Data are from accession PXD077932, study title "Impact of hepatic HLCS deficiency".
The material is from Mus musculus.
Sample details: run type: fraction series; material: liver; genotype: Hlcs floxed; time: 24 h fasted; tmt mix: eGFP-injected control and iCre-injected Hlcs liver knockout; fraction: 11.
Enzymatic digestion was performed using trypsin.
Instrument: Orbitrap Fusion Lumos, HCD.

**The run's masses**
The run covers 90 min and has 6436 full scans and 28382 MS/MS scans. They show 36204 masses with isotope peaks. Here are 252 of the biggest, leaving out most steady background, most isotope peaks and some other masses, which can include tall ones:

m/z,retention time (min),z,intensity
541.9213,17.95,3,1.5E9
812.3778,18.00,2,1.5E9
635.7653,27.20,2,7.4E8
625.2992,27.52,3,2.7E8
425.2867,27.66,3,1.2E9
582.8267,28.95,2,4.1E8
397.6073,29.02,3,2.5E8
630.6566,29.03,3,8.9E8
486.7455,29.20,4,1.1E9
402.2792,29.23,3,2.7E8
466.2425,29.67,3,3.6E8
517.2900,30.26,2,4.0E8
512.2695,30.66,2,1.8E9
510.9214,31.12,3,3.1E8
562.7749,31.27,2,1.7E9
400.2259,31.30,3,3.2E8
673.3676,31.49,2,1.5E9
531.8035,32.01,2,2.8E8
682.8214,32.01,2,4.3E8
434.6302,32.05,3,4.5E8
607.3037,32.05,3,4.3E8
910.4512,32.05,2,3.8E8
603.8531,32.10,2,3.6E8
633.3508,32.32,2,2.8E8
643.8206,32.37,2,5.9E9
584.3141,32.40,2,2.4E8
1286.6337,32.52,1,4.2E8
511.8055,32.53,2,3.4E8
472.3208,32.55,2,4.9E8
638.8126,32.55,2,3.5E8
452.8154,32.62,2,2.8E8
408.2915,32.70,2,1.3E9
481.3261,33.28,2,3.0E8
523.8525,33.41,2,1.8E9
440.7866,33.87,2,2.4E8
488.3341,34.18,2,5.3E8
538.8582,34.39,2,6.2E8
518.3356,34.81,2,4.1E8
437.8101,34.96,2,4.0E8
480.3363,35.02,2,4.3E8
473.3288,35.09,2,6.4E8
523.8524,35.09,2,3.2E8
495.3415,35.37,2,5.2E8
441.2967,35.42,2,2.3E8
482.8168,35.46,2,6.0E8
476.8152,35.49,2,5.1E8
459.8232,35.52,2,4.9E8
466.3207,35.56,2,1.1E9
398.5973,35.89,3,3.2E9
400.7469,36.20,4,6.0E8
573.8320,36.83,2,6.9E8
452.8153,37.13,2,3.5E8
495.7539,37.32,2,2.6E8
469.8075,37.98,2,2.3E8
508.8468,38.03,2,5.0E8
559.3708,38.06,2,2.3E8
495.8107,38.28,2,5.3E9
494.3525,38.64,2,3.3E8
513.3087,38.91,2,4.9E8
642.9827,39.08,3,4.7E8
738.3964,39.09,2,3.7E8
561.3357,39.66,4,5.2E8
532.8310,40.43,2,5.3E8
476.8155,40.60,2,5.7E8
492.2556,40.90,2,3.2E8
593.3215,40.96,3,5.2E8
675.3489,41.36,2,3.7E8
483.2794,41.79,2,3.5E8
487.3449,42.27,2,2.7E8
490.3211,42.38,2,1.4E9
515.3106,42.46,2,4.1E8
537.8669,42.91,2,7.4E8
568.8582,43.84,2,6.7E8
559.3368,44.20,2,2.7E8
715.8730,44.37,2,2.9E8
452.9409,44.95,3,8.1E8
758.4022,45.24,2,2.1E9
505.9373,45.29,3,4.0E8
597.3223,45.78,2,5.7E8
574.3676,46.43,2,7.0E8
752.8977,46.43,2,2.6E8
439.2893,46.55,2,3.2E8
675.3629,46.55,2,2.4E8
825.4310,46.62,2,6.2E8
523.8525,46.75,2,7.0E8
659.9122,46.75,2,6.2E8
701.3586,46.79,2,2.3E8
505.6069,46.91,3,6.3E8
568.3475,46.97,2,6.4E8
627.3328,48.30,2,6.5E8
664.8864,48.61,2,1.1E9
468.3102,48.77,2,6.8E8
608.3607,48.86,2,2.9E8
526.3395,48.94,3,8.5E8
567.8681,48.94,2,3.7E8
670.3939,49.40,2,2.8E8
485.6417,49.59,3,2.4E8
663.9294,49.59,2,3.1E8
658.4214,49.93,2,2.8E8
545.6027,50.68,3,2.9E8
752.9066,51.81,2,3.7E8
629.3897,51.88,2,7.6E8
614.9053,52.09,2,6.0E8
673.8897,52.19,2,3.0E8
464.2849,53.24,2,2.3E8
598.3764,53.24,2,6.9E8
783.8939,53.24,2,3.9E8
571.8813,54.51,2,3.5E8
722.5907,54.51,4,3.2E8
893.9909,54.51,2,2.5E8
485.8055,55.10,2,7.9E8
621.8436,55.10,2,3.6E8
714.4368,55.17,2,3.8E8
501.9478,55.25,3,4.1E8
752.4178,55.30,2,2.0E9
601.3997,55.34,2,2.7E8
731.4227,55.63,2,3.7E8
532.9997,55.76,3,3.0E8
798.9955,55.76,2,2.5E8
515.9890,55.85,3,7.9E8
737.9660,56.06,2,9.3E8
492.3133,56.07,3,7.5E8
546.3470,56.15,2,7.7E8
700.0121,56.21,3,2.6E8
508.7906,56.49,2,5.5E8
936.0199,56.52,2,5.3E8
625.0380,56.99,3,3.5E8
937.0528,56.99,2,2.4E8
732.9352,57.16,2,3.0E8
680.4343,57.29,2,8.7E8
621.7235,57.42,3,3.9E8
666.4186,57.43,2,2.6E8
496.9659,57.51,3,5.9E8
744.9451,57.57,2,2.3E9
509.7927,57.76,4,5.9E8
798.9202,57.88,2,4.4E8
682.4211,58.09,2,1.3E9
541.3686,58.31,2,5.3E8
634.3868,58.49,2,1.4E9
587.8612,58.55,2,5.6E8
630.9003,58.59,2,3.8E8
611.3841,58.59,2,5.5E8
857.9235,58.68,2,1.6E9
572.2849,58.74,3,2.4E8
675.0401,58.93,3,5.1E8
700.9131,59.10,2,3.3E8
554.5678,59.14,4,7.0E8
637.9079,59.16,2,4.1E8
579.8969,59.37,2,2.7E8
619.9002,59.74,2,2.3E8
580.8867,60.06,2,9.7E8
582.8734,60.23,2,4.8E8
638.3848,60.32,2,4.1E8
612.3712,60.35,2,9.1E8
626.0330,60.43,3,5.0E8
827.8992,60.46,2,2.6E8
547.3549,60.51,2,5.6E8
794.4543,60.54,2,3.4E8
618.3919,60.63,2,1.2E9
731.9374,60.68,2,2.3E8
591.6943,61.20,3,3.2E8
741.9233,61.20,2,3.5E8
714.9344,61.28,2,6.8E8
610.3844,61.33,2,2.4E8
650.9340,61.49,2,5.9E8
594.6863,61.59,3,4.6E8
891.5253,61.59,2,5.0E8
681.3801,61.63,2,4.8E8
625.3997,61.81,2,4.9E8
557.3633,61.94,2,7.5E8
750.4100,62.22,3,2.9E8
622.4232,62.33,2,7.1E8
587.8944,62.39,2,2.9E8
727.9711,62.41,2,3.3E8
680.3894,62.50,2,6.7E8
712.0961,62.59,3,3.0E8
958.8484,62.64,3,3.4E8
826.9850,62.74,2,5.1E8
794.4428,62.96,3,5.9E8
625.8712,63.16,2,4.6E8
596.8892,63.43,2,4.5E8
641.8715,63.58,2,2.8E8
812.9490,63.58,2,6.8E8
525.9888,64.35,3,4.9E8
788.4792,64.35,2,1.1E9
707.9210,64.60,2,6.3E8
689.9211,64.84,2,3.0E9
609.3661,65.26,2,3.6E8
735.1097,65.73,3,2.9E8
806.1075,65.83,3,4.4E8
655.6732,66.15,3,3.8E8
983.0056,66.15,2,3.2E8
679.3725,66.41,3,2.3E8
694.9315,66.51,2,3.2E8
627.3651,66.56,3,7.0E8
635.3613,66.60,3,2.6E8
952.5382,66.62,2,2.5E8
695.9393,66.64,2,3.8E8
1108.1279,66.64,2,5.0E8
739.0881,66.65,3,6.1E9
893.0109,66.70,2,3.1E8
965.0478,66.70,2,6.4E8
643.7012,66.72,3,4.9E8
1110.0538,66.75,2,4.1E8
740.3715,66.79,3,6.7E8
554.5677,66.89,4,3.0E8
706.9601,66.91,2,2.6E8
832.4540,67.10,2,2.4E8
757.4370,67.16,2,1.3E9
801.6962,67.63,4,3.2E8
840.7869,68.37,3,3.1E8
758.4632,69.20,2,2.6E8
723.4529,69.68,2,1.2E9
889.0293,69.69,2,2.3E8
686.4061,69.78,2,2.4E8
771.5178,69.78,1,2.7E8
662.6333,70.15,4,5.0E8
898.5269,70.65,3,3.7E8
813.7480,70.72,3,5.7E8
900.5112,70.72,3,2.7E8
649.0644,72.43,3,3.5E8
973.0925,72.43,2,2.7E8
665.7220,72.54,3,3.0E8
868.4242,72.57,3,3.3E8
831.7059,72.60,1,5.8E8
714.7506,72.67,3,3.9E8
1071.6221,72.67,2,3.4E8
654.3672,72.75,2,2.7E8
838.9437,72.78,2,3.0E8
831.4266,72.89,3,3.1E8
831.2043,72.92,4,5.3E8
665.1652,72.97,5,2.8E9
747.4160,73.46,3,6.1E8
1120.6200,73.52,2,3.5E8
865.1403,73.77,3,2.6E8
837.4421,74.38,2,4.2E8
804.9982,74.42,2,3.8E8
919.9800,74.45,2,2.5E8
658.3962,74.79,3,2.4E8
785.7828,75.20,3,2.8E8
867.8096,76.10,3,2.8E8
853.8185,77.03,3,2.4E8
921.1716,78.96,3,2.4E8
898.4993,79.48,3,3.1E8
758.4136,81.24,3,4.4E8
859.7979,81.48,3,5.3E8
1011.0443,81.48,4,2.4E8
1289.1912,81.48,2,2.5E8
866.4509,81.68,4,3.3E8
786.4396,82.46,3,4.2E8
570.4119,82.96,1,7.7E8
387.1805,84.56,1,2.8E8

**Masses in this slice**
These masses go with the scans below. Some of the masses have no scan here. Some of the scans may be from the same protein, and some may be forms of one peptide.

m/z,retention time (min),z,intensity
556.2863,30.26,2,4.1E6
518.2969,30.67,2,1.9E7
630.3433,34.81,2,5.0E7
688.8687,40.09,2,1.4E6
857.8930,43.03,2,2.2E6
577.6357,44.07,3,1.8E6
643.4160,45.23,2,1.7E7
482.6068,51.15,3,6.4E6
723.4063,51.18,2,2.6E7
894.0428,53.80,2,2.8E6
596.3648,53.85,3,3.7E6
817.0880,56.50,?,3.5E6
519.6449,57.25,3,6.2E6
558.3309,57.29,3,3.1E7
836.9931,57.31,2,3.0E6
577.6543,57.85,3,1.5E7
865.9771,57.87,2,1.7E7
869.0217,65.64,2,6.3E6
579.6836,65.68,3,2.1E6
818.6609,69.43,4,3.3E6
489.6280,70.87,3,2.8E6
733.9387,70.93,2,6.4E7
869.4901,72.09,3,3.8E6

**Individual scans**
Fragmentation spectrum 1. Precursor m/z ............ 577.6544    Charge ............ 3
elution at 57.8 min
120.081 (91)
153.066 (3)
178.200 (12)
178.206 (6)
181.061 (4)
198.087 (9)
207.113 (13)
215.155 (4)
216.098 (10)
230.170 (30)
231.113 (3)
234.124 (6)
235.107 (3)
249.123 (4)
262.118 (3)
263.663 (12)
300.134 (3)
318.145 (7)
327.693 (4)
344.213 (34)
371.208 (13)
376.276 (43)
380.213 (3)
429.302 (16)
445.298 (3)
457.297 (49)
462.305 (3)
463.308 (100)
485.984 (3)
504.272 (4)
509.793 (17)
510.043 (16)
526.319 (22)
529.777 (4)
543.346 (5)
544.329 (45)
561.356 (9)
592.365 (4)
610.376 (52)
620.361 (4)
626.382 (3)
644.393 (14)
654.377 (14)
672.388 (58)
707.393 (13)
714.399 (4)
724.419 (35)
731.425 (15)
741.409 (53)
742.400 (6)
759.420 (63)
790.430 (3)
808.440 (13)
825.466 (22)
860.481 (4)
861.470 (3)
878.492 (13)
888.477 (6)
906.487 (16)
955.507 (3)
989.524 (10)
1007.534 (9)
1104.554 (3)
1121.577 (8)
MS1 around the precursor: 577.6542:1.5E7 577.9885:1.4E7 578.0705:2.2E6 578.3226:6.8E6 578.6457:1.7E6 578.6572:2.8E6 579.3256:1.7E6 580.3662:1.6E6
Explained peaks:
376.276 y1+
463.308 y2+
610.376 y3+
724.419 y4+
825.466 y5+
344.213 b1+
457.297 b2+
544.329 b3+
672.388 b4+
759.420 b5+
906.487 b6+
1007.534 b7+
1121.577 b8+
445.298 y2-H2O+
592.365 y3-H2O+
707.393 y4-NH3+
808.440 y5-NH3+
955.507 y6-NH3+
526.319 b3-H2O+
654.377 b4-H2O+
741.409 b5-H2O+
742.400 b5-NH3+
888.477 b6-H2O+
989.524 b7-H2O+
1104.554 b8-NH3+
429.302 a2+
644.393 a4+
731.425 a5+
878.492 a6+
198.087 internal-SQ-H2O
207.113 internal-SF-CO
216.098 internal-SQ
231.113 internal-FT-H2O
234.124 internal-NF-CO
235.107 internal-SF
249.123 internal-FT
262.118 internal-NF
120.081 imm(F)
230.170 whole tag
Proposed peptide: (tmt)-NISQSFTNFSK(tmt) (99%)
Source protein: Cytochrome P450 2C29 (Cyp2c29, Q64458)

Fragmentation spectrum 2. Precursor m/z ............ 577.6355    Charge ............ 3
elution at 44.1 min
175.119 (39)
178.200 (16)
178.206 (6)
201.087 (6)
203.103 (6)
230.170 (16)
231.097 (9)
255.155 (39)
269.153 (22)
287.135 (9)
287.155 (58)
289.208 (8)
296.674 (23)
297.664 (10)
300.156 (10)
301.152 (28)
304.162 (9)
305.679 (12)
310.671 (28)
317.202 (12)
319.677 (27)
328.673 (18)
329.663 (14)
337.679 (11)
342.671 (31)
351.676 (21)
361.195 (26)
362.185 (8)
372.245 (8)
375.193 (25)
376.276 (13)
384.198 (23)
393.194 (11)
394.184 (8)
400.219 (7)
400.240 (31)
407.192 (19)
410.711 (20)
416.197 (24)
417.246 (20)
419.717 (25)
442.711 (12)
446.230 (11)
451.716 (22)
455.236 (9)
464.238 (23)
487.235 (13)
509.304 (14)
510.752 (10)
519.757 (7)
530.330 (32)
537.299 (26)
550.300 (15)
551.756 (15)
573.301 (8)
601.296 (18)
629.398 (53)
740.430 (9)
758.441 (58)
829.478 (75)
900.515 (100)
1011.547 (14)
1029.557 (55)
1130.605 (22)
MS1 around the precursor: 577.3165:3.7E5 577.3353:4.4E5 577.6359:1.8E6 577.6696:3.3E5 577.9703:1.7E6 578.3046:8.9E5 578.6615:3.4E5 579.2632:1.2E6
Explained peaks:
175.119 y1+
304.162 y2+
417.246 y3+
530.330 y4+
629.398 y5+
758.441 y6+
829.478 y7+
900.515 y8+
1029.557 y9+
1130.605 y10+
317.202 b1+
464.238 b2+
601.296 b3+
301.152 b3++
351.676 b4++
416.197 b5++
451.716 b6++
487.235 b7++
551.756 b8++
287.135 y2-NH3+
400.219 y3-NH3+
740.430 y6-H2O+
1011.547 y9-H2O+
400.240 b2-CH4SO+
446.230 b2-H2O+
537.299 b3-CH4SO+
342.671 b4-H2O++
407.192 b5-H2O++
442.711 b6-H2O++
289.208 a1+
573.301 a3+
201.087 internal-EA
203.103 internal-TE-CO
231.097 internal-TE
300.156 internal-AEV
230.170 whole tag
Proposed peptide: (tmt)-SM(ox)HTEAAEVLLER (99%)
Source protein: 3-hydroxyisobutyryl-CoA hydrolase, mitochondrial (Hibch, Q8QZS1)

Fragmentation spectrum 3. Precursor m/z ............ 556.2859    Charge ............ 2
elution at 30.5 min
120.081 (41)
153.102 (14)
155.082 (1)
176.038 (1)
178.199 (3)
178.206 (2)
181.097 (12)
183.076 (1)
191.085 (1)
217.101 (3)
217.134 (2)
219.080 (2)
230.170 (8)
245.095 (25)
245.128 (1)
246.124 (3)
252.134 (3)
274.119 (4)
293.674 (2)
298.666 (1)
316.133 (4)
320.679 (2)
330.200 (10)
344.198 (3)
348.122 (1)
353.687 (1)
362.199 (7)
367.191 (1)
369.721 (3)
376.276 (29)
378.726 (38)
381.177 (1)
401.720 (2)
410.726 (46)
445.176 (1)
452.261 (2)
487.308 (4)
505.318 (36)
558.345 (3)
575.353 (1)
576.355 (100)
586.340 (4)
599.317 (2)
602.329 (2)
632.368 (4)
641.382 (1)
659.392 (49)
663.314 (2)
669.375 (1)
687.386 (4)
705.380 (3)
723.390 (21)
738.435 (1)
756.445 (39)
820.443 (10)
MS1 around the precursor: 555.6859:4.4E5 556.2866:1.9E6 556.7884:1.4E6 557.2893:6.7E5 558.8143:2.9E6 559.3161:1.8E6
Explained peaks:
376.276 y1+
505.318 y2+
576.355 y3+
723.390 y4+
362.199 y4++
820.443 y5+
410.726 y5++
487.308 y2-H2O+
558.345 y3-H2O+
659.392 y4-CH4SO+
705.380 y4-H2O+
330.200 y4-CH4SO++
353.687 y4-NH3++
756.445 y5-CH4SO+
378.726 y5-CH4SO++
401.720 y5-H2O++
274.119 b3-H2O+
191.085 internal-M(ox)A-CO
217.101 internal-PM(ox)-CO
217.134 internal-FP-CO
219.080 internal-M(ox)A
245.095 internal-PM(ox)
245.128 internal-FP
316.133 internal-PM(ox)A
348.122 internal-M(ox)AE
445.176 internal-PM(ox)AE
120.081 imm(F)
230.170 whole tag
Proposed peptide: GSFPM(ox)AEK(tmt) (99%)
Source protein: Cytochrome P450 2C29 (Cyp2c29, Q64458)

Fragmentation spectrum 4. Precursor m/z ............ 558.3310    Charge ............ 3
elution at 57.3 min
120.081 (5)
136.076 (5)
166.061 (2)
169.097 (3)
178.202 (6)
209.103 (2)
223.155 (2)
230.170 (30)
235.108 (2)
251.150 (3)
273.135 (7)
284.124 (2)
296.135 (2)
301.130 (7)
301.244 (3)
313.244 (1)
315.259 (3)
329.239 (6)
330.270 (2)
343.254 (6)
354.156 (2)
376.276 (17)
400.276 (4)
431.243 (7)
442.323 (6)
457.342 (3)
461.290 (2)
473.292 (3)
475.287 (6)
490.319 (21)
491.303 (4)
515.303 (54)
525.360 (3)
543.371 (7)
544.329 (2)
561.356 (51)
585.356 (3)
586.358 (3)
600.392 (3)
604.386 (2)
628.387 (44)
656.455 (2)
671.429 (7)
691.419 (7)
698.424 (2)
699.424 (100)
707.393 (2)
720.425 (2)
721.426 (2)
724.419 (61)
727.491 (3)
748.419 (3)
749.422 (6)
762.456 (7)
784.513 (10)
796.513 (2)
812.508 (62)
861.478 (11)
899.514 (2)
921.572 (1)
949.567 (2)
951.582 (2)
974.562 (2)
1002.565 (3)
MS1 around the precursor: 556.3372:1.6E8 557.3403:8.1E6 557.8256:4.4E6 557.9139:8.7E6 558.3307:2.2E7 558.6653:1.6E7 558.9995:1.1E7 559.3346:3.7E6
Explained peaks:
376.276 y1+
490.319 y2+
561.356 y3+
724.419 y4+
861.478 y5+
431.243 y5++
974.562 y6+
329.239 b1+
400.276 b2+
515.303 b3+
628.387 b4+
699.424 b5+
812.508 b6+
949.567 b7+
475.287 b7++
473.292 y2-NH3+
544.329 y3-NH3+
707.393 y4-NH3+
301.244 a1+
600.392 a4+
671.429 a5+
784.513 a6+
921.572 a7+
223.155 internal-LH-CO
235.108 internal-YA
251.150 internal-LH
273.135 internal-HY-CO
301.130 internal-HY
136.076 imm(Y)
230.170 whole tag
Proposed peptide: (tmt)-VADIALHYANK(tmt) (99%)
Source protein: T-complex protein 1 subunit theta (Cct8, P42932)

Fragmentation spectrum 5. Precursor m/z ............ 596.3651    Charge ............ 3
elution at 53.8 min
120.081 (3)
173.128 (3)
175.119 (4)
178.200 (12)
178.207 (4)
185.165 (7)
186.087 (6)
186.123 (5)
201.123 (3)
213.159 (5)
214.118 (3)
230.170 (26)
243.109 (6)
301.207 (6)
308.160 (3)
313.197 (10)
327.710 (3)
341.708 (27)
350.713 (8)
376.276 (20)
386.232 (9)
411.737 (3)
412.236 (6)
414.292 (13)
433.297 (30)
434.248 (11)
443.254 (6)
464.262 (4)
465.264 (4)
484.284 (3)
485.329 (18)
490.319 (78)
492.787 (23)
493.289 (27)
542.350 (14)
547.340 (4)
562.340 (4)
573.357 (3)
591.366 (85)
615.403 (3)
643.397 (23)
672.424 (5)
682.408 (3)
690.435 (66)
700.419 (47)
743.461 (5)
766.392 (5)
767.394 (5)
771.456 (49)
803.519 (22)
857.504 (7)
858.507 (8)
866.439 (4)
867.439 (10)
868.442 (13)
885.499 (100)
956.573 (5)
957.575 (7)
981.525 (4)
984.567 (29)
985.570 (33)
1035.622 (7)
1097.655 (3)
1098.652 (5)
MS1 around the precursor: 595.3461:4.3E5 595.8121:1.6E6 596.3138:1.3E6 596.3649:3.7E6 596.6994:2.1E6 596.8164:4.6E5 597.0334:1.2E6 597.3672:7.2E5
Explained peaks:
376.276 y1+
433.297 y2+
490.319 y3+
591.366 y4+
690.435 y5+
803.519 y6+
301.207 b1+
414.292 b2+
485.329 b3+
542.350 b4+
643.397 b5+
700.419 b6+
771.456 b7+
885.499 b8+
984.567 b9+
1097.655 b10+
573.357 y4-H2O+
672.424 y5-H2O+
682.408 b6-H2O+
615.403 a5+
743.461 a7+
857.504 a8+
956.573 a9+
173.128 internal-VT-CO
185.165 internal-VI-CO
186.087 internal-AN
186.123 internal-NV-CO
201.123 internal-VT
213.159 internal-VI
214.118 internal-NV
243.109 internal-GAN
230.170 whole tag
858.507 a8+ isotope
985.570 b9+ isotope
Proposed peptide: (tmt)-AIAGTGANVIVTGGK(tmt) (99%)
Source protein: T-complex protein 1 subunit theta (Cct8, P42932)

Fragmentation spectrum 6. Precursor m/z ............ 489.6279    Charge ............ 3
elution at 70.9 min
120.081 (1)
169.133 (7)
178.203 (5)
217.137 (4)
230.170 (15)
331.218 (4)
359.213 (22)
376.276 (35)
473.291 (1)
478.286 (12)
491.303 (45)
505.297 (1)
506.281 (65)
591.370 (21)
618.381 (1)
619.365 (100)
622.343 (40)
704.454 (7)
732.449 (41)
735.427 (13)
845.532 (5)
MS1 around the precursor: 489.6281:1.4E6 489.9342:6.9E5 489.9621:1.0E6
Explained peaks:
376.276 y1+
491.303 y2+
622.343 y3+
735.427 y4+
359.213 b1+
506.281 b2+
619.365 b3+
732.449 b4+
845.532 b5+
473.291 y2-H2O+
331.218 a1+
478.286 a2+
591.370 a3+
704.454 a4+
120.081 imm(F)
230.170 whole tag
Proposed peptide: (tmt)-EFLILMDK(tmt) (99%)
Source protein: Cytochrome P450 2C29 (Cyp2c29, Q64458)

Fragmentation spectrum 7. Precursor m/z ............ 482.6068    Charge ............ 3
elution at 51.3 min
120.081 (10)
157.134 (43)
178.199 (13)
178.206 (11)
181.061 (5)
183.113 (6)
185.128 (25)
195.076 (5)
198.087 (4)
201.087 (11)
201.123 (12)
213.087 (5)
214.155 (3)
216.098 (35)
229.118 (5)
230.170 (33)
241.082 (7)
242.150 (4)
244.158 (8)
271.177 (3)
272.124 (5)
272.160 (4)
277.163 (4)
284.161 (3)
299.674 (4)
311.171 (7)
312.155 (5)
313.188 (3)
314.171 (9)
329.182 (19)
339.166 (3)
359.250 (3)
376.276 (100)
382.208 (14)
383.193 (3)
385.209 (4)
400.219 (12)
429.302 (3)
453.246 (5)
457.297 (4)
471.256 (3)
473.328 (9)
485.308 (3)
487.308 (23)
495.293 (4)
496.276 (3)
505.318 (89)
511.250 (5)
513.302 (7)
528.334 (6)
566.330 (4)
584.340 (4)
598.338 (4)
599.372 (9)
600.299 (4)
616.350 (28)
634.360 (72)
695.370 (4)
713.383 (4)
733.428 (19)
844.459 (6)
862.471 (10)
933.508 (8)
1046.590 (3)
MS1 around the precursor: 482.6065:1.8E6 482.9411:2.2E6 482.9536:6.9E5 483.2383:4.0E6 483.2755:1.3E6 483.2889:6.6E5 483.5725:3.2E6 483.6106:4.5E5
Explained peaks:
376.276 y1+
505.318 y2+
634.360 y3+
733.428 y4+
862.471 y5+
933.508 y6+
1046.590 y7+
185.128 b2+
272.160 b3+
400.219 b4+
513.302 b5+
584.340 b6+
713.383 b7+
359.250 y1-NH3+
487.308 y2-H2O+
244.158 y2-H2O++
616.350 y3-H2O+
844.459 y5-H2O+
382.208 b4-H2O+
383.193 b4-NH3+
495.293 b5-H2O+
496.276 b5-NH3+
566.330 b6-H2O+
695.370 b7-H2O+
157.134 a2+
485.308 a5+
183.113 internal-LS-H2O
198.087 internal-SQ-H2O
201.087 internal-AE
201.123 internal-LS
214.155 internal-QL-CO
216.098 internal-SQ
229.118 internal-EV
242.150 internal-QL
311.171 internal-LSQ-H2O
313.188 internal-QLA
314.171 internal-LAE
329.182 internal-LSQ
230.170 whole tag
Proposed peptide: ALSQLAEVEEK(tmt) (99%)
Source protein: Sorting nexin-2 (Snx2, Q9CWK8) (or a close relative)

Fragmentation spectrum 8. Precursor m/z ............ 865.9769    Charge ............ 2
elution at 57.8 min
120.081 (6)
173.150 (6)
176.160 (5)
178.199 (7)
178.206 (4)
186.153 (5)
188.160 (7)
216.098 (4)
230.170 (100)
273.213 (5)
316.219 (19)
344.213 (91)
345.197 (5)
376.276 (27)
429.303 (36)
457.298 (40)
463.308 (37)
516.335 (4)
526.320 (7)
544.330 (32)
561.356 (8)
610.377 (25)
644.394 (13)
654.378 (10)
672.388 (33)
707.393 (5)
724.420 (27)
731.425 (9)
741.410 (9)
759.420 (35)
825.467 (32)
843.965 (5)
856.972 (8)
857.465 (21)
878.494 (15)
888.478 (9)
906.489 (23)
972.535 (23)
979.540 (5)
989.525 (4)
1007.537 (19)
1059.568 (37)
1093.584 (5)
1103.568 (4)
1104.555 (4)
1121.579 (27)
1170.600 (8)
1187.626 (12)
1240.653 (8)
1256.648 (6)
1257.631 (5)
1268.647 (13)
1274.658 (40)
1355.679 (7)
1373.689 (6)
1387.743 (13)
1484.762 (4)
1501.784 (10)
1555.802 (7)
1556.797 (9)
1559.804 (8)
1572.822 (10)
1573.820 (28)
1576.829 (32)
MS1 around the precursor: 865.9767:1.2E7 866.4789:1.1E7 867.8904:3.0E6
Same neutral mass as scan 1, in a different charge state and at about the same time. Recurring here: that scan's b6+, b7+, b8+, y1+, y2+, y3+, y4+ and y5+.
Explained peaks:
376.276 y1+
463.308 y2+
610.377 y3+
724.420 y4+
825.467 y5+
972.535 y6+
1059.568 y7+
1187.626 y8+
1274.658 y9+
1387.743 y10+
344.213 b1+
457.298 b2+
544.330 b3+
672.388 b4+
759.420 b5+
906.489 b6+
1007.537 b7+
1121.579 b8+
1268.647 b9+
1355.679 b10+
707.393 y4-NH3+
1170.600 y8-NH3+
1256.648 y9-H2O+
1257.631 y9-NH3+
526.320 b3-H2O+
654.378 b4-H2O+
741.410 b5-H2O+
888.478 b6-H2O+
989.525 b7-H2O+
1103.568 b8-H2O+
1104.555 b8-NH3+
316.219 a1+
429.303 a2+
516.335 a3+
644.394 a4+
731.425 a5+
878.494 a6+
979.540 a7+
1093.584 a8+
1240.653 a9+
856.972 precursor-H2O++
857.465 precursor-NH3++
216.098 internal-SQ
120.081 imm(F)
230.170 whole tag
Proposed peptide: (tmt)-NISQSFTNFSK(tmt) (99%)
Source protein: Cytochrome P450 2C29 (Cyp2c29, Q64458)

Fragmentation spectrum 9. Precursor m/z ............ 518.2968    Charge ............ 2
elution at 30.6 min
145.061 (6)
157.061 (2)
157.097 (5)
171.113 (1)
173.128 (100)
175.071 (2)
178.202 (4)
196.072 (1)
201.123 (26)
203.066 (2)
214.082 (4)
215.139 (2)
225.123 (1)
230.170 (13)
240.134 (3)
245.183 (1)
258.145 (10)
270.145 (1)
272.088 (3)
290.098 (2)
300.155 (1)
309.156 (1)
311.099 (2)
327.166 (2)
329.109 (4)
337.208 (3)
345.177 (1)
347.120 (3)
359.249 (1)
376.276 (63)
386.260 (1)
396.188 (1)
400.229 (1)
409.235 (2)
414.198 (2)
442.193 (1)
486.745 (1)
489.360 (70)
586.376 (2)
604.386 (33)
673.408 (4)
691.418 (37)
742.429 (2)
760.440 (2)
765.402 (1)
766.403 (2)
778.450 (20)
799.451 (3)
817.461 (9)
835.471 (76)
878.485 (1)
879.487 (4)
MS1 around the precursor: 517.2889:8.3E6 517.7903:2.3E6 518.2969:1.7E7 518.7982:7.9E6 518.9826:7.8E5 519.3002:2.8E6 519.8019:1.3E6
Explained peaks:
376.276 y1+
489.360 y2+
604.386 y3+
691.418 y4+
778.450 y5+
835.471 y6+
201.123 b2+
258.145 b3+
345.177 b4+
359.249 y1-NH3+
586.376 y3-H2O+
673.408 y4-H2O+
337.208 y4-H2O++
760.440 y5-H2O+
817.461 y6-H2O+
409.235 y6-H2O++
240.134 b3-H2O+
327.166 b4-H2O+
414.198 b5-H2O+
173.128 a2+
145.061 internal-GS
157.061 internal-SS-H2O
171.113 internal-LG
175.071 internal-SS
203.066 internal-SD
272.088 internal-SSD-H2O
290.098 internal-SSD
347.120 internal-GSSD
230.170 whole tag
Proposed peptide: SLGSSDLK(tmt) (99%)
Source protein: 3-hydroxyisobutyryl-CoA hydrolase, mitochondrial (Hibch, Q8QZS1)

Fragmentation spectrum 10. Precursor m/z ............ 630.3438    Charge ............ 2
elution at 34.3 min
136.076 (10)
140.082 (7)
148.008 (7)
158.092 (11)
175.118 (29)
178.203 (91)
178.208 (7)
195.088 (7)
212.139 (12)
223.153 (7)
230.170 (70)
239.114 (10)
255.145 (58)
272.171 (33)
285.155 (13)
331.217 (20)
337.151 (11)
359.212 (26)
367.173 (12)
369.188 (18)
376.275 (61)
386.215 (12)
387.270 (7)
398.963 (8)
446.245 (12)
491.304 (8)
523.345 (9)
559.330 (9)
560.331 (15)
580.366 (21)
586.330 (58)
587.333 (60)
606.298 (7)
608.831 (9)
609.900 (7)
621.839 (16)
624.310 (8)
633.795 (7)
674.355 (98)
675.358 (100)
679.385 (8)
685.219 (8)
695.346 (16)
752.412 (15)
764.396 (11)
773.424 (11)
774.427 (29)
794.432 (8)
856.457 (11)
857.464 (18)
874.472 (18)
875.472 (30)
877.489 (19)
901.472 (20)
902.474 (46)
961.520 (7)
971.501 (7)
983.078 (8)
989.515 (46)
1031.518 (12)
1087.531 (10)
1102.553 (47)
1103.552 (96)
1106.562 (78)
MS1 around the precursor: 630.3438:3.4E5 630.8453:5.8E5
Explained peaks:
175.118 y1+
272.171 y2+
386.215 y3+
586.330 y5+
901.472 y8+
359.212 b1+
446.245 b2+
559.330 b3+
674.355 b4+
773.424 b5+
874.472 b6+
158.092 y1-NH3+
255.145 y2-NH3+
369.188 y3-NH3+
285.155 y5-NH3++
856.457 b6-H2O+
331.217 a1+
230.170 whole tag
Proposed peptide: (tmt)-ESLDVTNPR (99%)
Source protein: Cytochrome P450 2C29 (Cyp2c29, Q64458) (or a close relative)

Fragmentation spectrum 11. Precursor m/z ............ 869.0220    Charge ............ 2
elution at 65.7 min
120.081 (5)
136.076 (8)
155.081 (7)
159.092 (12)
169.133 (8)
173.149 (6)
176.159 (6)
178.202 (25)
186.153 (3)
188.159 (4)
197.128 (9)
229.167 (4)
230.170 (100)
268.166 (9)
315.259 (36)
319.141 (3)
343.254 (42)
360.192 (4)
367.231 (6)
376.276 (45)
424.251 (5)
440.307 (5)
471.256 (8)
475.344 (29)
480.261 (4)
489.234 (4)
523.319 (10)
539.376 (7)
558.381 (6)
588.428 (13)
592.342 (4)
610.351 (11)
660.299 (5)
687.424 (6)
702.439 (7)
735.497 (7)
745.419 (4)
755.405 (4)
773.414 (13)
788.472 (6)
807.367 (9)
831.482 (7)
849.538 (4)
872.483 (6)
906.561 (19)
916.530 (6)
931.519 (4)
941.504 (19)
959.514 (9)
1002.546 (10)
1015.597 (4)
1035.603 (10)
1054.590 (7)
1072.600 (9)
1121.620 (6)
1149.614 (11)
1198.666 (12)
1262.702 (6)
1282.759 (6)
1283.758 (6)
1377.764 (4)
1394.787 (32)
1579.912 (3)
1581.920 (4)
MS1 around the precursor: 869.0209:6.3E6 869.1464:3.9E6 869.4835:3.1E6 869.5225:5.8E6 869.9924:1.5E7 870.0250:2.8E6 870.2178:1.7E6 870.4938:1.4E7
Explained peaks:
376.276 y1+
475.344 y2+
588.428 y3+
735.497 y4+
849.538 y5+
906.561 y6+
1035.603 y7+
1198.666 y8+
1394.787 y10+
343.254 b1+
440.307 b2+
539.376 b3+
702.439 b4+
831.482 b5+
1002.546 b7+
1149.614 b8+
1262.702 b9+
1377.764 y10-NH3+
315.259 a1+
1121.620 a8+
169.133 internal-PV-CO
197.128 internal-PV
319.141 internal-GNF
360.192 internal-PVY
489.234 internal-PVYE
660.299 internal-PVYEGN
120.081 imm(F)
136.076 imm(Y)
230.170 whole tag
Proposed peptide: (tmt)-LPVYEGNFIVK(tmt) (99%)
Source protein: Lysosomal alpha-mannosidase (Man2b1, O09159)

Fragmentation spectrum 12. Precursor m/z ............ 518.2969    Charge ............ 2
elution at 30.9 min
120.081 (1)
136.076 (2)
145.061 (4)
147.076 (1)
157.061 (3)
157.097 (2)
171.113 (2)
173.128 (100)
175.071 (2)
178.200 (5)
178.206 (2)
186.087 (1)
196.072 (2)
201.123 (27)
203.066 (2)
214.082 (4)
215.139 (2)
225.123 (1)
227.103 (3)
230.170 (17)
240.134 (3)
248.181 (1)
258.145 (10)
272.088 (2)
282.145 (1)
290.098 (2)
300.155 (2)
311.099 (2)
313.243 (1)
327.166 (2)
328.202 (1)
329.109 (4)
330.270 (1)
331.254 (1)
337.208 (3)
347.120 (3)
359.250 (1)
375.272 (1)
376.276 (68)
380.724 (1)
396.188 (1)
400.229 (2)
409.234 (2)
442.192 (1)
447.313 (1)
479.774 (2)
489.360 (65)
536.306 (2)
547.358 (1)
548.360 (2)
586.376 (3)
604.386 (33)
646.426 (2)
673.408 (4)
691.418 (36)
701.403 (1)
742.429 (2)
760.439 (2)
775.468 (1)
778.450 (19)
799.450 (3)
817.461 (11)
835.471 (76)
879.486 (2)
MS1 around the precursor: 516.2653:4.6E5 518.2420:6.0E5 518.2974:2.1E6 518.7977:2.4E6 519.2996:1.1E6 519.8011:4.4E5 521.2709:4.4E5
Same precursor as scan 9 and at about the same time. Recurring here: that scan's b2+, b3+, y1+, y2+, y3+, y4+, y5+ and y6+.
Explained peaks:
376.276 y1+
489.360 y2+
604.386 y3+
691.418 y4+
778.450 y5+
835.471 y6+
201.123 b2+
258.145 b3+
359.250 y1-NH3+
586.376 y3-H2O+
673.408 y4-H2O+
337.208 y4-H2O++
760.439 y5-H2O+
380.724 y5-H2O++
817.461 y6-H2O+
409.234 y6-H2O++
240.134 b3-H2O+
327.166 b4-H2O+
173.128 a2+
145.061 internal-GS
147.076 internal-SS-CO
157.061 internal-SS-H2O
171.113 internal-LG
175.071 internal-SS
203.066 internal-SD
272.088 internal-SSD-H2O
290.098 internal-SSD
347.120 internal-GSSD
230.170 whole tag
Proposed peptide: SLGSSDLK(tmt) (99%)
Source protein: 3-hydroxyisobutyryl-CoA hydrolase, mitochondrial (Hibch, Q8QZS1)

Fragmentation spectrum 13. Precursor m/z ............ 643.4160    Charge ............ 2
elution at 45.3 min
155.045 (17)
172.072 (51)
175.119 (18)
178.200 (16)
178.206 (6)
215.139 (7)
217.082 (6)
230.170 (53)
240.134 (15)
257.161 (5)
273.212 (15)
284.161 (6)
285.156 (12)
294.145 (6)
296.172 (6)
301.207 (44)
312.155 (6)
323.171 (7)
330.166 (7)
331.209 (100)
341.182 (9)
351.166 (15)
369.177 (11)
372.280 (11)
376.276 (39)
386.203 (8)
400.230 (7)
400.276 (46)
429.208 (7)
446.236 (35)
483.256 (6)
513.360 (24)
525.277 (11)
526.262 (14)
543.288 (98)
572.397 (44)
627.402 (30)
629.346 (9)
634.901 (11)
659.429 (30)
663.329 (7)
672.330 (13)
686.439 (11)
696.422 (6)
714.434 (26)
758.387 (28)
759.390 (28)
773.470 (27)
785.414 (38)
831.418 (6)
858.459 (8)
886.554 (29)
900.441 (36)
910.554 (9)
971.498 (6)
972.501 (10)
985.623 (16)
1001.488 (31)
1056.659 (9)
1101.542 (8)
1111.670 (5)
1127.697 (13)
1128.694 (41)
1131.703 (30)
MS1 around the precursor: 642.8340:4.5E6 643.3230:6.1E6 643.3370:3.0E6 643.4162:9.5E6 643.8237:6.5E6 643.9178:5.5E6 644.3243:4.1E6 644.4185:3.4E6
Explained peaks:
376.276 y1+
572.397 y3+
659.429 y4+
773.470 y5+
886.554 y6+
985.623 y7+
301.207 b1+
400.276 b2+
513.360 b3+
627.402 b4+
714.434 b5+
910.554 b7+
696.422 b5-H2O+
273.212 a1+
372.280 a2+
686.439 a5+
634.901 precursor-NH3++
284.161 internal-SPV
230.170 whole tag
Proposed peptide: (tmt)-AVLNSPVK(tmt) (99%)
Source protein: SEC24 homolog C, COPII coat complex component (Sec24c, G3X972)

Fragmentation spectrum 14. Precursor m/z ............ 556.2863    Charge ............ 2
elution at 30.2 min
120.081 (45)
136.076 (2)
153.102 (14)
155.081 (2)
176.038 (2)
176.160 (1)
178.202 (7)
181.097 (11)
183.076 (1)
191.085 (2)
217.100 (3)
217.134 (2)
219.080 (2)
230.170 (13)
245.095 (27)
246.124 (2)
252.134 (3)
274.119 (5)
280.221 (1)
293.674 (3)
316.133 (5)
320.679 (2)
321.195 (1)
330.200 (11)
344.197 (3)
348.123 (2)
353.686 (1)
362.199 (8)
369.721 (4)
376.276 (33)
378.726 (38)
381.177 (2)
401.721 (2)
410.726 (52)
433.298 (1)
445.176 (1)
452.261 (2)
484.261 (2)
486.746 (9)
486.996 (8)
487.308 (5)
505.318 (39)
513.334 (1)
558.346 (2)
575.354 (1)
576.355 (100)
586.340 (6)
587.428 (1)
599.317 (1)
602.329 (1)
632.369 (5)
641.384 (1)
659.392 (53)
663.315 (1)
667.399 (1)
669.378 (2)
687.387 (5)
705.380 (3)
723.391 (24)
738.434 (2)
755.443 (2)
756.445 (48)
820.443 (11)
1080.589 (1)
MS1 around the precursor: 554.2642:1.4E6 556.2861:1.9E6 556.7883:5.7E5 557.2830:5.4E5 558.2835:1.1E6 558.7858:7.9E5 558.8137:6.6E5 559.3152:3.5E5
The same precursor as scan 3 and at about the same time. Recurring here: that scan's y1+, y2+, y3+, y4+, y4++, y5+ and y5++.
Explained peaks:
376.276 y1+
505.318 y2+
576.355 y3+
723.391 y4+
362.199 y4++
820.443 y5+
410.726 y5++
484.261 y6++
487.308 y2-H2O+
558.346 y3-H2O+
659.392 y4-CH4SO+
705.380 y4-H2O+
330.200 y4-CH4SO++
353.686 y4-NH3++
756.445 y5-CH4SO+
378.726 y5-CH4SO++
401.721 y5-H2O++
452.261 y6-CH4SO++
274.119 b3-H2O+
191.085 internal-M(ox)A-CO
217.100 internal-PM(ox)-CO
219.080 internal-M(ox)A
245.095 internal-PM(ox)
316.133 internal-PM(ox)A
348.123 internal-M(ox)AE
445.176 internal-PM(ox)AE
120.081 imm(F)
230.170 whole tag
Proposed peptide: GSFPM(ox)AEK(tmt) (99%)
Source protein: Cytochrome P450 2C29 (Cyp2c29, Q64458)

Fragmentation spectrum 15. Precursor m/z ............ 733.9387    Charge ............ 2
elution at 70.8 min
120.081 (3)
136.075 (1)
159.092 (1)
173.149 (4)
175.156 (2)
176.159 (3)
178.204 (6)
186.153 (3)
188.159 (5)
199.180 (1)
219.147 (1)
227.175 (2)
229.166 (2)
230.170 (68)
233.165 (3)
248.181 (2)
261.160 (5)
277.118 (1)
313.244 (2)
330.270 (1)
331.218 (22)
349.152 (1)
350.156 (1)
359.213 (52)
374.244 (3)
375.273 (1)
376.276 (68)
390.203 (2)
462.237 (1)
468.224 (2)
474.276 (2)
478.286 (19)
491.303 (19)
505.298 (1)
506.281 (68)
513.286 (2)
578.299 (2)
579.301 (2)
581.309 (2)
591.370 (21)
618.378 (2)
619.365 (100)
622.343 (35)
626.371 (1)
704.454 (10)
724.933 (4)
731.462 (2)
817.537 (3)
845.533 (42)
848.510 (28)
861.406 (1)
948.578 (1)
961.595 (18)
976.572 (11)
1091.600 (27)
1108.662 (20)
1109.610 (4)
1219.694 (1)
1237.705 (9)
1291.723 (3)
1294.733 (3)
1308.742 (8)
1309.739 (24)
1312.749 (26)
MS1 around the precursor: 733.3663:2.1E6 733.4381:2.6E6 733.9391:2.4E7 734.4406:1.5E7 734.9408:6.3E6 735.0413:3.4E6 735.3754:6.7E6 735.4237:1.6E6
Same neutral mass as scan 6, in a different charge state and at about the same time. Shared peaks include scan 6's b1+, b2+, b3+, b5+, y1+, y2+ and y3+.
Explained peaks:
376.276 y1+
491.303 y2+
622.343 y3+
848.510 y5+
961.595 y6+
1108.662 y7+
359.213 b1+
506.281 b2+
619.365 b3+
845.533 b5+
976.572 b6+
1091.600 b7+
474.276 y2-NH3+
331.218 a1+
478.286 a2+
591.370 a3+
817.537 a5+
948.578 a6+
724.933 precursor-H2O++
199.180 internal-LI-CO
227.175 internal-LI
233.165 internal-FL-CO
261.160 internal-FL
374.244 internal-FLI
120.081 imm(F)
230.170 whole tag
Proposed peptide: (tmt)-EFLILMDK(tmt) (99%)
Source protein: Cytochrome P450 2C29 (Cyp2c29, Q64458)

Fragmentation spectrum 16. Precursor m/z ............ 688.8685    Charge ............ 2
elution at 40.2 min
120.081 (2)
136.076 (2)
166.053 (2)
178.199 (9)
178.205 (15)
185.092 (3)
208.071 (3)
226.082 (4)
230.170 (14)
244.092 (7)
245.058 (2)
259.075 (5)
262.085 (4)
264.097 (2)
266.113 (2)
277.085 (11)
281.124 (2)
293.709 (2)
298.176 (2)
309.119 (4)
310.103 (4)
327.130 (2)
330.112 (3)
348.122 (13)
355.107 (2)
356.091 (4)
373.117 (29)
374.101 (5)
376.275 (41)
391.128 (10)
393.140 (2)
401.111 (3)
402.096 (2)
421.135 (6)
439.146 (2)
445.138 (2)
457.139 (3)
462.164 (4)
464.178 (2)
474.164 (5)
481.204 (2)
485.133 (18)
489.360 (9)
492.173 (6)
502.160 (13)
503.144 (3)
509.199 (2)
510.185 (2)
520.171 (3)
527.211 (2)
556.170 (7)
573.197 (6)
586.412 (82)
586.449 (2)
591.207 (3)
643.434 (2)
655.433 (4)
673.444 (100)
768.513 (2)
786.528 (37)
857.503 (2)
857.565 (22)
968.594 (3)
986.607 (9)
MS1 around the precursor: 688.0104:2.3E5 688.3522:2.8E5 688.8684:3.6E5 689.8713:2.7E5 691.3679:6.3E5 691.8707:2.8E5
Explained peaks:
376.275 y1+
489.360 y2+
586.412 y3+
673.444 y4+
786.528 y5+
857.565 y6+
986.607 y7+
244.092 b2+
391.128 b3+
520.171 b4+
591.207 b5+
655.433 y4-H2O+
768.513 y5-H2O+
968.594 y7-H2O+
226.082 b2-H2O+
327.130 b3-CH4SO+
373.117 b3-H2O+
374.101 b3-NH3+
502.160 b4-H2O+
503.144 b4-NH3+
527.211 b5-CH4SO+
573.197 b5-H2O+
492.173 a4+
185.092 internal-SP
259.075 internal-M(ox)E-H2O
262.085 internal-NM(ox)
277.085 internal-M(ox)E
298.176 internal-ISP
330.112 internal-M(ox)EA-H2O
348.122 internal-M(ox)EA
462.164 internal-NM(ox)EA
230.170 whole tag
Proposed peptide: ENM(ox)EAISPLK(tmt) (99%)
Source protein: Actin-like protein 6A (Actl6a, Q9Z2N8)

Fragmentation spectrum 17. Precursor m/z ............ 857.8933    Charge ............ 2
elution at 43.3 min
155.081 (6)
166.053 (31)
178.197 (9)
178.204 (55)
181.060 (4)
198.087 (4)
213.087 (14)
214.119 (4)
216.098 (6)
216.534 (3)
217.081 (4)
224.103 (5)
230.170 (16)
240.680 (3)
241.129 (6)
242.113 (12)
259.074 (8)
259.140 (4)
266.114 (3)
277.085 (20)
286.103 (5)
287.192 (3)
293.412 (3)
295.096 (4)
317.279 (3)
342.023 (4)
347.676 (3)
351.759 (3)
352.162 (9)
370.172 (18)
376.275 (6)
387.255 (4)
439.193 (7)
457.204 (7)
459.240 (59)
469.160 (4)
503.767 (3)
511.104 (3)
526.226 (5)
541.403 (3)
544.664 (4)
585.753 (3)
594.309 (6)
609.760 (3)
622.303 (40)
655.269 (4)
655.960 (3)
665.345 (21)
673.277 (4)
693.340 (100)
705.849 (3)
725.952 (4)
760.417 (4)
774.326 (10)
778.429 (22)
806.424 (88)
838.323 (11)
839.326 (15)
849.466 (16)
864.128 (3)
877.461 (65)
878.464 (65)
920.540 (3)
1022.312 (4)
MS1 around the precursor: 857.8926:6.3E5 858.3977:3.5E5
Explained peaks:
166.053 y1+
295.096 y2+
469.160 y4+
838.323 y8+
287.192 b1+
459.240 b3+
622.303 b4+
693.340 b5+
806.424 b6+
877.461 b7+
277.085 y2-H2O+
774.326 y8-CH4SO+
594.309 a4+
665.345 a5+
778.429 a6+
849.466 a7+
155.081 internal-PG
198.087 internal-SQ-H2O
216.098 internal-SQ
217.081 internal-SE
224.103 internal-PGS-H2O
242.113 internal-PGS
370.172 internal-PGSQ
457.204 internal-PGSQS
230.170 whole tag
878.464 b7+ isotope
Proposed peptide: (tmt)-GGDYALAPGSQSSEM(ox) (99%)
Source protein: H-2 class I histocompatibility antigen, D-B alpha chain (H2-D1, P01899) (or a close relative)

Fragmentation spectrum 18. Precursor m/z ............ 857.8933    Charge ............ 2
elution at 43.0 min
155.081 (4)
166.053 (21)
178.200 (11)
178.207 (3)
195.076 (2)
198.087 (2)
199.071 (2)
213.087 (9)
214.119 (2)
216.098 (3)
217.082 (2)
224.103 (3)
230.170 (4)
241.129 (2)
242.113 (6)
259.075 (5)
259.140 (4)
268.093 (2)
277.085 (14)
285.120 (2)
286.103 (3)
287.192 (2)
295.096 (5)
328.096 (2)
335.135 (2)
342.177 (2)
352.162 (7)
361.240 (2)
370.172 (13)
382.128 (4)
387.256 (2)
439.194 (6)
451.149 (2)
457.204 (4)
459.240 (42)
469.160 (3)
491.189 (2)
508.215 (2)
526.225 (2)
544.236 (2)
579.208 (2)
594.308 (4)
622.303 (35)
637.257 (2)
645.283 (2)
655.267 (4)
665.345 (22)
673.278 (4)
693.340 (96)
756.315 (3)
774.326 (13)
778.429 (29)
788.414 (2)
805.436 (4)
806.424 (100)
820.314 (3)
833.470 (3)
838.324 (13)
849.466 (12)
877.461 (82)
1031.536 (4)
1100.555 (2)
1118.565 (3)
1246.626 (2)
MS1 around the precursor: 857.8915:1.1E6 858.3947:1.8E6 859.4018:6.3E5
Same precursor as scan 17 and at about the same time. Shared peaks include that scan's b4+, b5+, b6+, b7+, y1+, y2+, y4+ and y8+.
Explained peaks:
166.053 y1+
295.096 y2+
382.128 y3+
469.160 y4+
838.324 y8+
287.192 b1+
459.240 b3+
622.303 b4+
693.340 b5+
806.424 b6+
877.461 b7+
1031.536 b9+
1118.565 b10+
1246.626 b11+
277.085 y2-H2O+
451.149 y4-H2O+
579.208 y5-H2O+
774.326 y8-CH4SO+
820.314 y8-H2O+
788.414 b6-H2O+
1100.555 b10-H2O+
594.308 a4+
665.345 a5+
778.429 a6+
849.466 a7+
155.081 internal-PG
198.087 internal-SQ-H2O
199.071 internal-SE-H2O
216.098 internal-SQ
217.082 internal-SE
224.103 internal-PGS-H2O
242.113 internal-PGS
370.172 internal-PGSQ
457.204 internal-PGSQS
544.236 internal-PGSQSS
230.170 whole tag
Proposed peptide: (tmt)-GGDYALAPGSQSSEM(ox) (99%)
Source protein: H-2 class I histocompatibility antigen, D-B alpha chain (H2-D1, P01899) (or a close relative)

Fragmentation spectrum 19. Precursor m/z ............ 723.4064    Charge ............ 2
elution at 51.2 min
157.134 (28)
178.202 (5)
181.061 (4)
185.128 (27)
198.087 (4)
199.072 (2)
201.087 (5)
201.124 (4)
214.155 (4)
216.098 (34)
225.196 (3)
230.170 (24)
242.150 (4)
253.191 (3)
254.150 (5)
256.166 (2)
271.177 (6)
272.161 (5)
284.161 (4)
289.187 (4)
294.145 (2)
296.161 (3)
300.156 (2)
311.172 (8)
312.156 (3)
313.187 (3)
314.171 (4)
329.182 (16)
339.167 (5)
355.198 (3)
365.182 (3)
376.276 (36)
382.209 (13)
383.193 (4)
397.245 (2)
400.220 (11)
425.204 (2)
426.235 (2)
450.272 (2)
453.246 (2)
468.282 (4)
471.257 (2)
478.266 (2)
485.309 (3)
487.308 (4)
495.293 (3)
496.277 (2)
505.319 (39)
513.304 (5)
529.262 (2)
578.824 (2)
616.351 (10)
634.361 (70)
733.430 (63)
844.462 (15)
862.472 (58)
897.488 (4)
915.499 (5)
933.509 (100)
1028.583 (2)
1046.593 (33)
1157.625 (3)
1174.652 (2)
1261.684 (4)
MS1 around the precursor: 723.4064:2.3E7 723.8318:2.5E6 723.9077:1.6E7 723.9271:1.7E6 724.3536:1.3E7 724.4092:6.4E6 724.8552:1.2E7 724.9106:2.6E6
Same neutral mass as scan 7, at another charge and at about the same time. Shared peaks include scan 7's b5+, y1+, y2+, y3+, y4+, y5+, y6+ and y7+.
Explained peaks:
376.276 y1+
505.319 y2+
634.361 y3+
733.430 y4+
862.472 y5+
933.509 y6+
1046.593 y7+
1174.652 y8+
1261.684 y9+
185.128 b2+
272.161 b3+
400.220 b4+
513.304 b5+
487.308 y2-H2O+
616.351 y3-H2O+
844.462 y5-H2O+
915.499 y6-H2O+
1028.583 y7-H2O+
1157.625 y8-NH3+
578.824 y8-H2O++
254.150 b3-H2O+
382.209 b4-H2O+
383.193 b4-NH3+
495.293 b5-H2O+
496.277 b5-NH3+
157.134 a2+
485.309 a5+
198.087 internal-SQ-H2O
201.087 internal-AE
201.124 internal-LS
214.155 internal-QL-CO
216.098 internal-SQ
242.150 internal-QL
296.161 internal-LAE-H2O
300.156 internal-AEV
311.172 internal-LSQ-H2O
313.187 internal-QLA
314.171 internal-LAE
329.182 internal-LSQ
230.170 whole tag
Proposed peptide: ALSQLAEVEEK(tmt) (99%)
Source protein: Sorting nexin-2 (Snx2, Q9CWK8) (or a close relative)

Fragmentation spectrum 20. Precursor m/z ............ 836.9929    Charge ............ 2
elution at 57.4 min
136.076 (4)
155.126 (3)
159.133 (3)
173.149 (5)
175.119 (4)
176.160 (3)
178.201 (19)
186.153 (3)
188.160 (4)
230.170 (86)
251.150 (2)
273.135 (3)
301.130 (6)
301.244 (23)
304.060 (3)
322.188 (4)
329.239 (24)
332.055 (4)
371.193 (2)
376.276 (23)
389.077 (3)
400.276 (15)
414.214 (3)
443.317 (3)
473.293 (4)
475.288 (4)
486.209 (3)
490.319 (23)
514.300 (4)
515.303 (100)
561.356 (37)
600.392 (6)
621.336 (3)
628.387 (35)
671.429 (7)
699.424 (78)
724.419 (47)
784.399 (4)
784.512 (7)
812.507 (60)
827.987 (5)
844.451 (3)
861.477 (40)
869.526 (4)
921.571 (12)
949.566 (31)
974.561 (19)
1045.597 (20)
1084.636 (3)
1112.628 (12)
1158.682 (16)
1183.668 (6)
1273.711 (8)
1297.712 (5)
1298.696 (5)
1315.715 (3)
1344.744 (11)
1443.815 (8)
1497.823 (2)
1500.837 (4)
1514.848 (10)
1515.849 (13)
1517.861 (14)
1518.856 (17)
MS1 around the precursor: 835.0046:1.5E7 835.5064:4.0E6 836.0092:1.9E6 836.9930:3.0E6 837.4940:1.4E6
The same neutral mass as scan 4, in a different charge state and at about the same time. The peaks in common include scan 4's b7+, b7++, y1+, y2+, y3+, y4+, y5+ and y6+.
Explained peaks:
376.276 y1+
490.319 y2+
561.356 y3+
724.419 y4+
861.477 y5+
974.561 y6+
1045.597 y7+
1158.682 y8+
1273.711 y9+
1344.744 y10+
329.239 b1+
400.276 b2+
515.303 b3+
628.387 b4+
699.424 b5+
812.507 b6+
949.566 b7+
475.288 b7++
1112.628 b8+
1183.668 b9+
1297.712 b10+
473.293 y2-NH3+
844.451 y5-NH3+
301.244 a1+
600.392 a4+
671.429 a5+
784.512 a6+
921.571 a7+
1084.636 a8+
827.987 precursor-H2O++
251.150 internal-LH
273.135 internal-HY-CO
301.130 internal-HY
322.188 internal-ALH
371.193 internal-ADIA
414.214 internal-LHY
486.209 internal-HYAN
136.076 imm(Y)
230.170 whole tag
Proposed peptide: (tmt)-VADIALHYANK(tmt) (99%)
Source protein: T-complex protein 1 subunit theta (Cct8, P42932)

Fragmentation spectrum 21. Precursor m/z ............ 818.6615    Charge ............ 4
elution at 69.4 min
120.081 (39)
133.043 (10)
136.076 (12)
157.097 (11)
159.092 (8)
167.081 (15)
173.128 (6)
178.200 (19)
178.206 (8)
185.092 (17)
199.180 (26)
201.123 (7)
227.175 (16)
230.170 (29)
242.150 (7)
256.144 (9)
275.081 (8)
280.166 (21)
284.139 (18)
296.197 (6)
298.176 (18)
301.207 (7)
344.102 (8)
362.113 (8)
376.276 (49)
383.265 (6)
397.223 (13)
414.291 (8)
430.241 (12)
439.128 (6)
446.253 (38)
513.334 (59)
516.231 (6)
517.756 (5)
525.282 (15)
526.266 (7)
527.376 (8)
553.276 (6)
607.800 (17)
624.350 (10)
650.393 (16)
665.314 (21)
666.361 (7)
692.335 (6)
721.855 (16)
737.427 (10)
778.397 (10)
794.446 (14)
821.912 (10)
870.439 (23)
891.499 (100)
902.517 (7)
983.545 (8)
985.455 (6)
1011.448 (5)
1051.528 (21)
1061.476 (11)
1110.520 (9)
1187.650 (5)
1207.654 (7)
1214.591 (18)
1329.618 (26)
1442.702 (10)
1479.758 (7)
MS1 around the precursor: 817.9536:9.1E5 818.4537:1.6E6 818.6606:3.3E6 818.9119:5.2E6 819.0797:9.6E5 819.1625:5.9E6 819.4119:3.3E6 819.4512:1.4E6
Explained peaks:
376.276 y1+
513.334 y2+
650.393 y3+
737.427 y4+
794.446 y5+
891.499 y6+
446.253 y6++
1051.528 y7+
526.266 y7++
1214.591 y8+
607.800 y8++
1329.618 y9+
665.314 y9++
1442.702 y10+
721.855 y10++
778.397 y11++
821.912 y12++
870.439 y13++
227.175 b2+
517.756 y7-NH3++
296.197 b3-H2O+
666.361 b6-H2O+
199.180 a2+
157.097 internal-SP-CO
167.081 internal-SP-H2O
173.128 internal-LS-CO
185.092 internal-SP
201.123 internal-LS
242.150 internal-LQ
256.144 internal-PW-CO
275.081 internal-C(cam)N
280.166 internal-PSL-H2O
284.139 internal-PW
298.176 internal-PSL
344.102 internal-C(cam)NS-H2O
362.113 internal-C(cam)NS
397.223 internal-PWL
439.128 internal-DYC(cam)
516.231 internal-PGSHH
525.282 internal-PWLQ
624.350 internal-PWLQV
120.081 imm(F)
133.043 imm(C(cam))
136.076 imm(Y)
159.092 imm(W)
230.170 whole tag
Proposed peptide: ILSSPWLQVC(cam)NSFPSLIDYC(cam)PGSHHK(tmt) (99%)
Source protein: Cytochrome P450 2C29 (Cyp2c29, Q64458)

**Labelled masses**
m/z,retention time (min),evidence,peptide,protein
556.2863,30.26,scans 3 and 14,GSFPM(ox)AEK(tmt),Cyp2c29
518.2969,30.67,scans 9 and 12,SLGSSDLK(tmt),Hibch
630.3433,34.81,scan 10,(tmt)-ESLDVTNPR,Cyp2c29 (or a close relative)
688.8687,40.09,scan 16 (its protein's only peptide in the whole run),ENM(ox)EAISPLK(tmt),Actl6a (rests on one peptide)
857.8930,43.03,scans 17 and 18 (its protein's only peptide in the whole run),(tmt)-GGDYALAPGSQSSEM(ox),H2-D1 (or a close relative) (rests on one peptide)
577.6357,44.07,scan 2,(tmt)-SM(ox)HTEAAEVLLER,Hibch
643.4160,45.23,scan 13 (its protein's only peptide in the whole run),(tmt)-AVLNSPVK(tmt),Sec24c (rests on one peptide)
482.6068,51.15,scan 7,ALSQLAEVEEK(tmt),Snx2 (or a close relative)
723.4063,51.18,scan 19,ALSQLAEVEEK(tmt),Snx2 (or a close relative)
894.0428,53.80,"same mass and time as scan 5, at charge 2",(tmt)-AIAGTGANVIVTGGK(tmt),Cct8
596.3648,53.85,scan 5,(tmt)-AIAGTGANVIVTGGK(tmt),Cct8
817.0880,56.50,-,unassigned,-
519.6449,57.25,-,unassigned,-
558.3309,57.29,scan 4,(tmt)-VADIALHYANK(tmt),Cct8
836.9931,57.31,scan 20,(tmt)-VADIALHYANK(tmt),Cct8
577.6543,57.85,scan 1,(tmt)-NISQSFTNFSK(tmt),Cyp2c29
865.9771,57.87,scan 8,(tmt)-NISQSFTNFSK(tmt),Cyp2c29
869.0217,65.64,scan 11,(tmt)-LPVYEGNFIVK(tmt),Man2b1
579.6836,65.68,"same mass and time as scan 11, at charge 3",(tmt)-LPVYEGNFIVK(tmt),Man2b1
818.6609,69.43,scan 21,ILSSPWLQVC(cam)NSFPSLIDYC(cam)PGSHHK(tmt),Cyp2c29
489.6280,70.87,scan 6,(tmt)-EFLILMDK(tmt),Cyp2c29
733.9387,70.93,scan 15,(tmt)-EFLILMDK(tmt),Cyp2c29
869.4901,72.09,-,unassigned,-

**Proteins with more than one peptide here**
- Scans 1, 3, 6, 8, 10, 14, 15 and 21: 5 peptides of Cytochrome P450 2C29 (Cyp2c29, Q64458). These scans cover residues 49-59, 98-105, 193-200, 207-232 and 253-261 of its 490 residues. 1 of the peptides could also come from a close relative.
- Scans 2, 9 and 12: 2 peptides of 3-hydroxyisobutyryl-CoA hydrolase, mitochondrial (Hibch, Q8QZS1). These scans cover residues 29-41 and 377-384 of its 385 residues.
- Scans 4, 5 and 20: 2 peptides of T-complex protein 1 subunit theta (Cct8, P42932). These scans cover residues 282-307 of its 548 residues.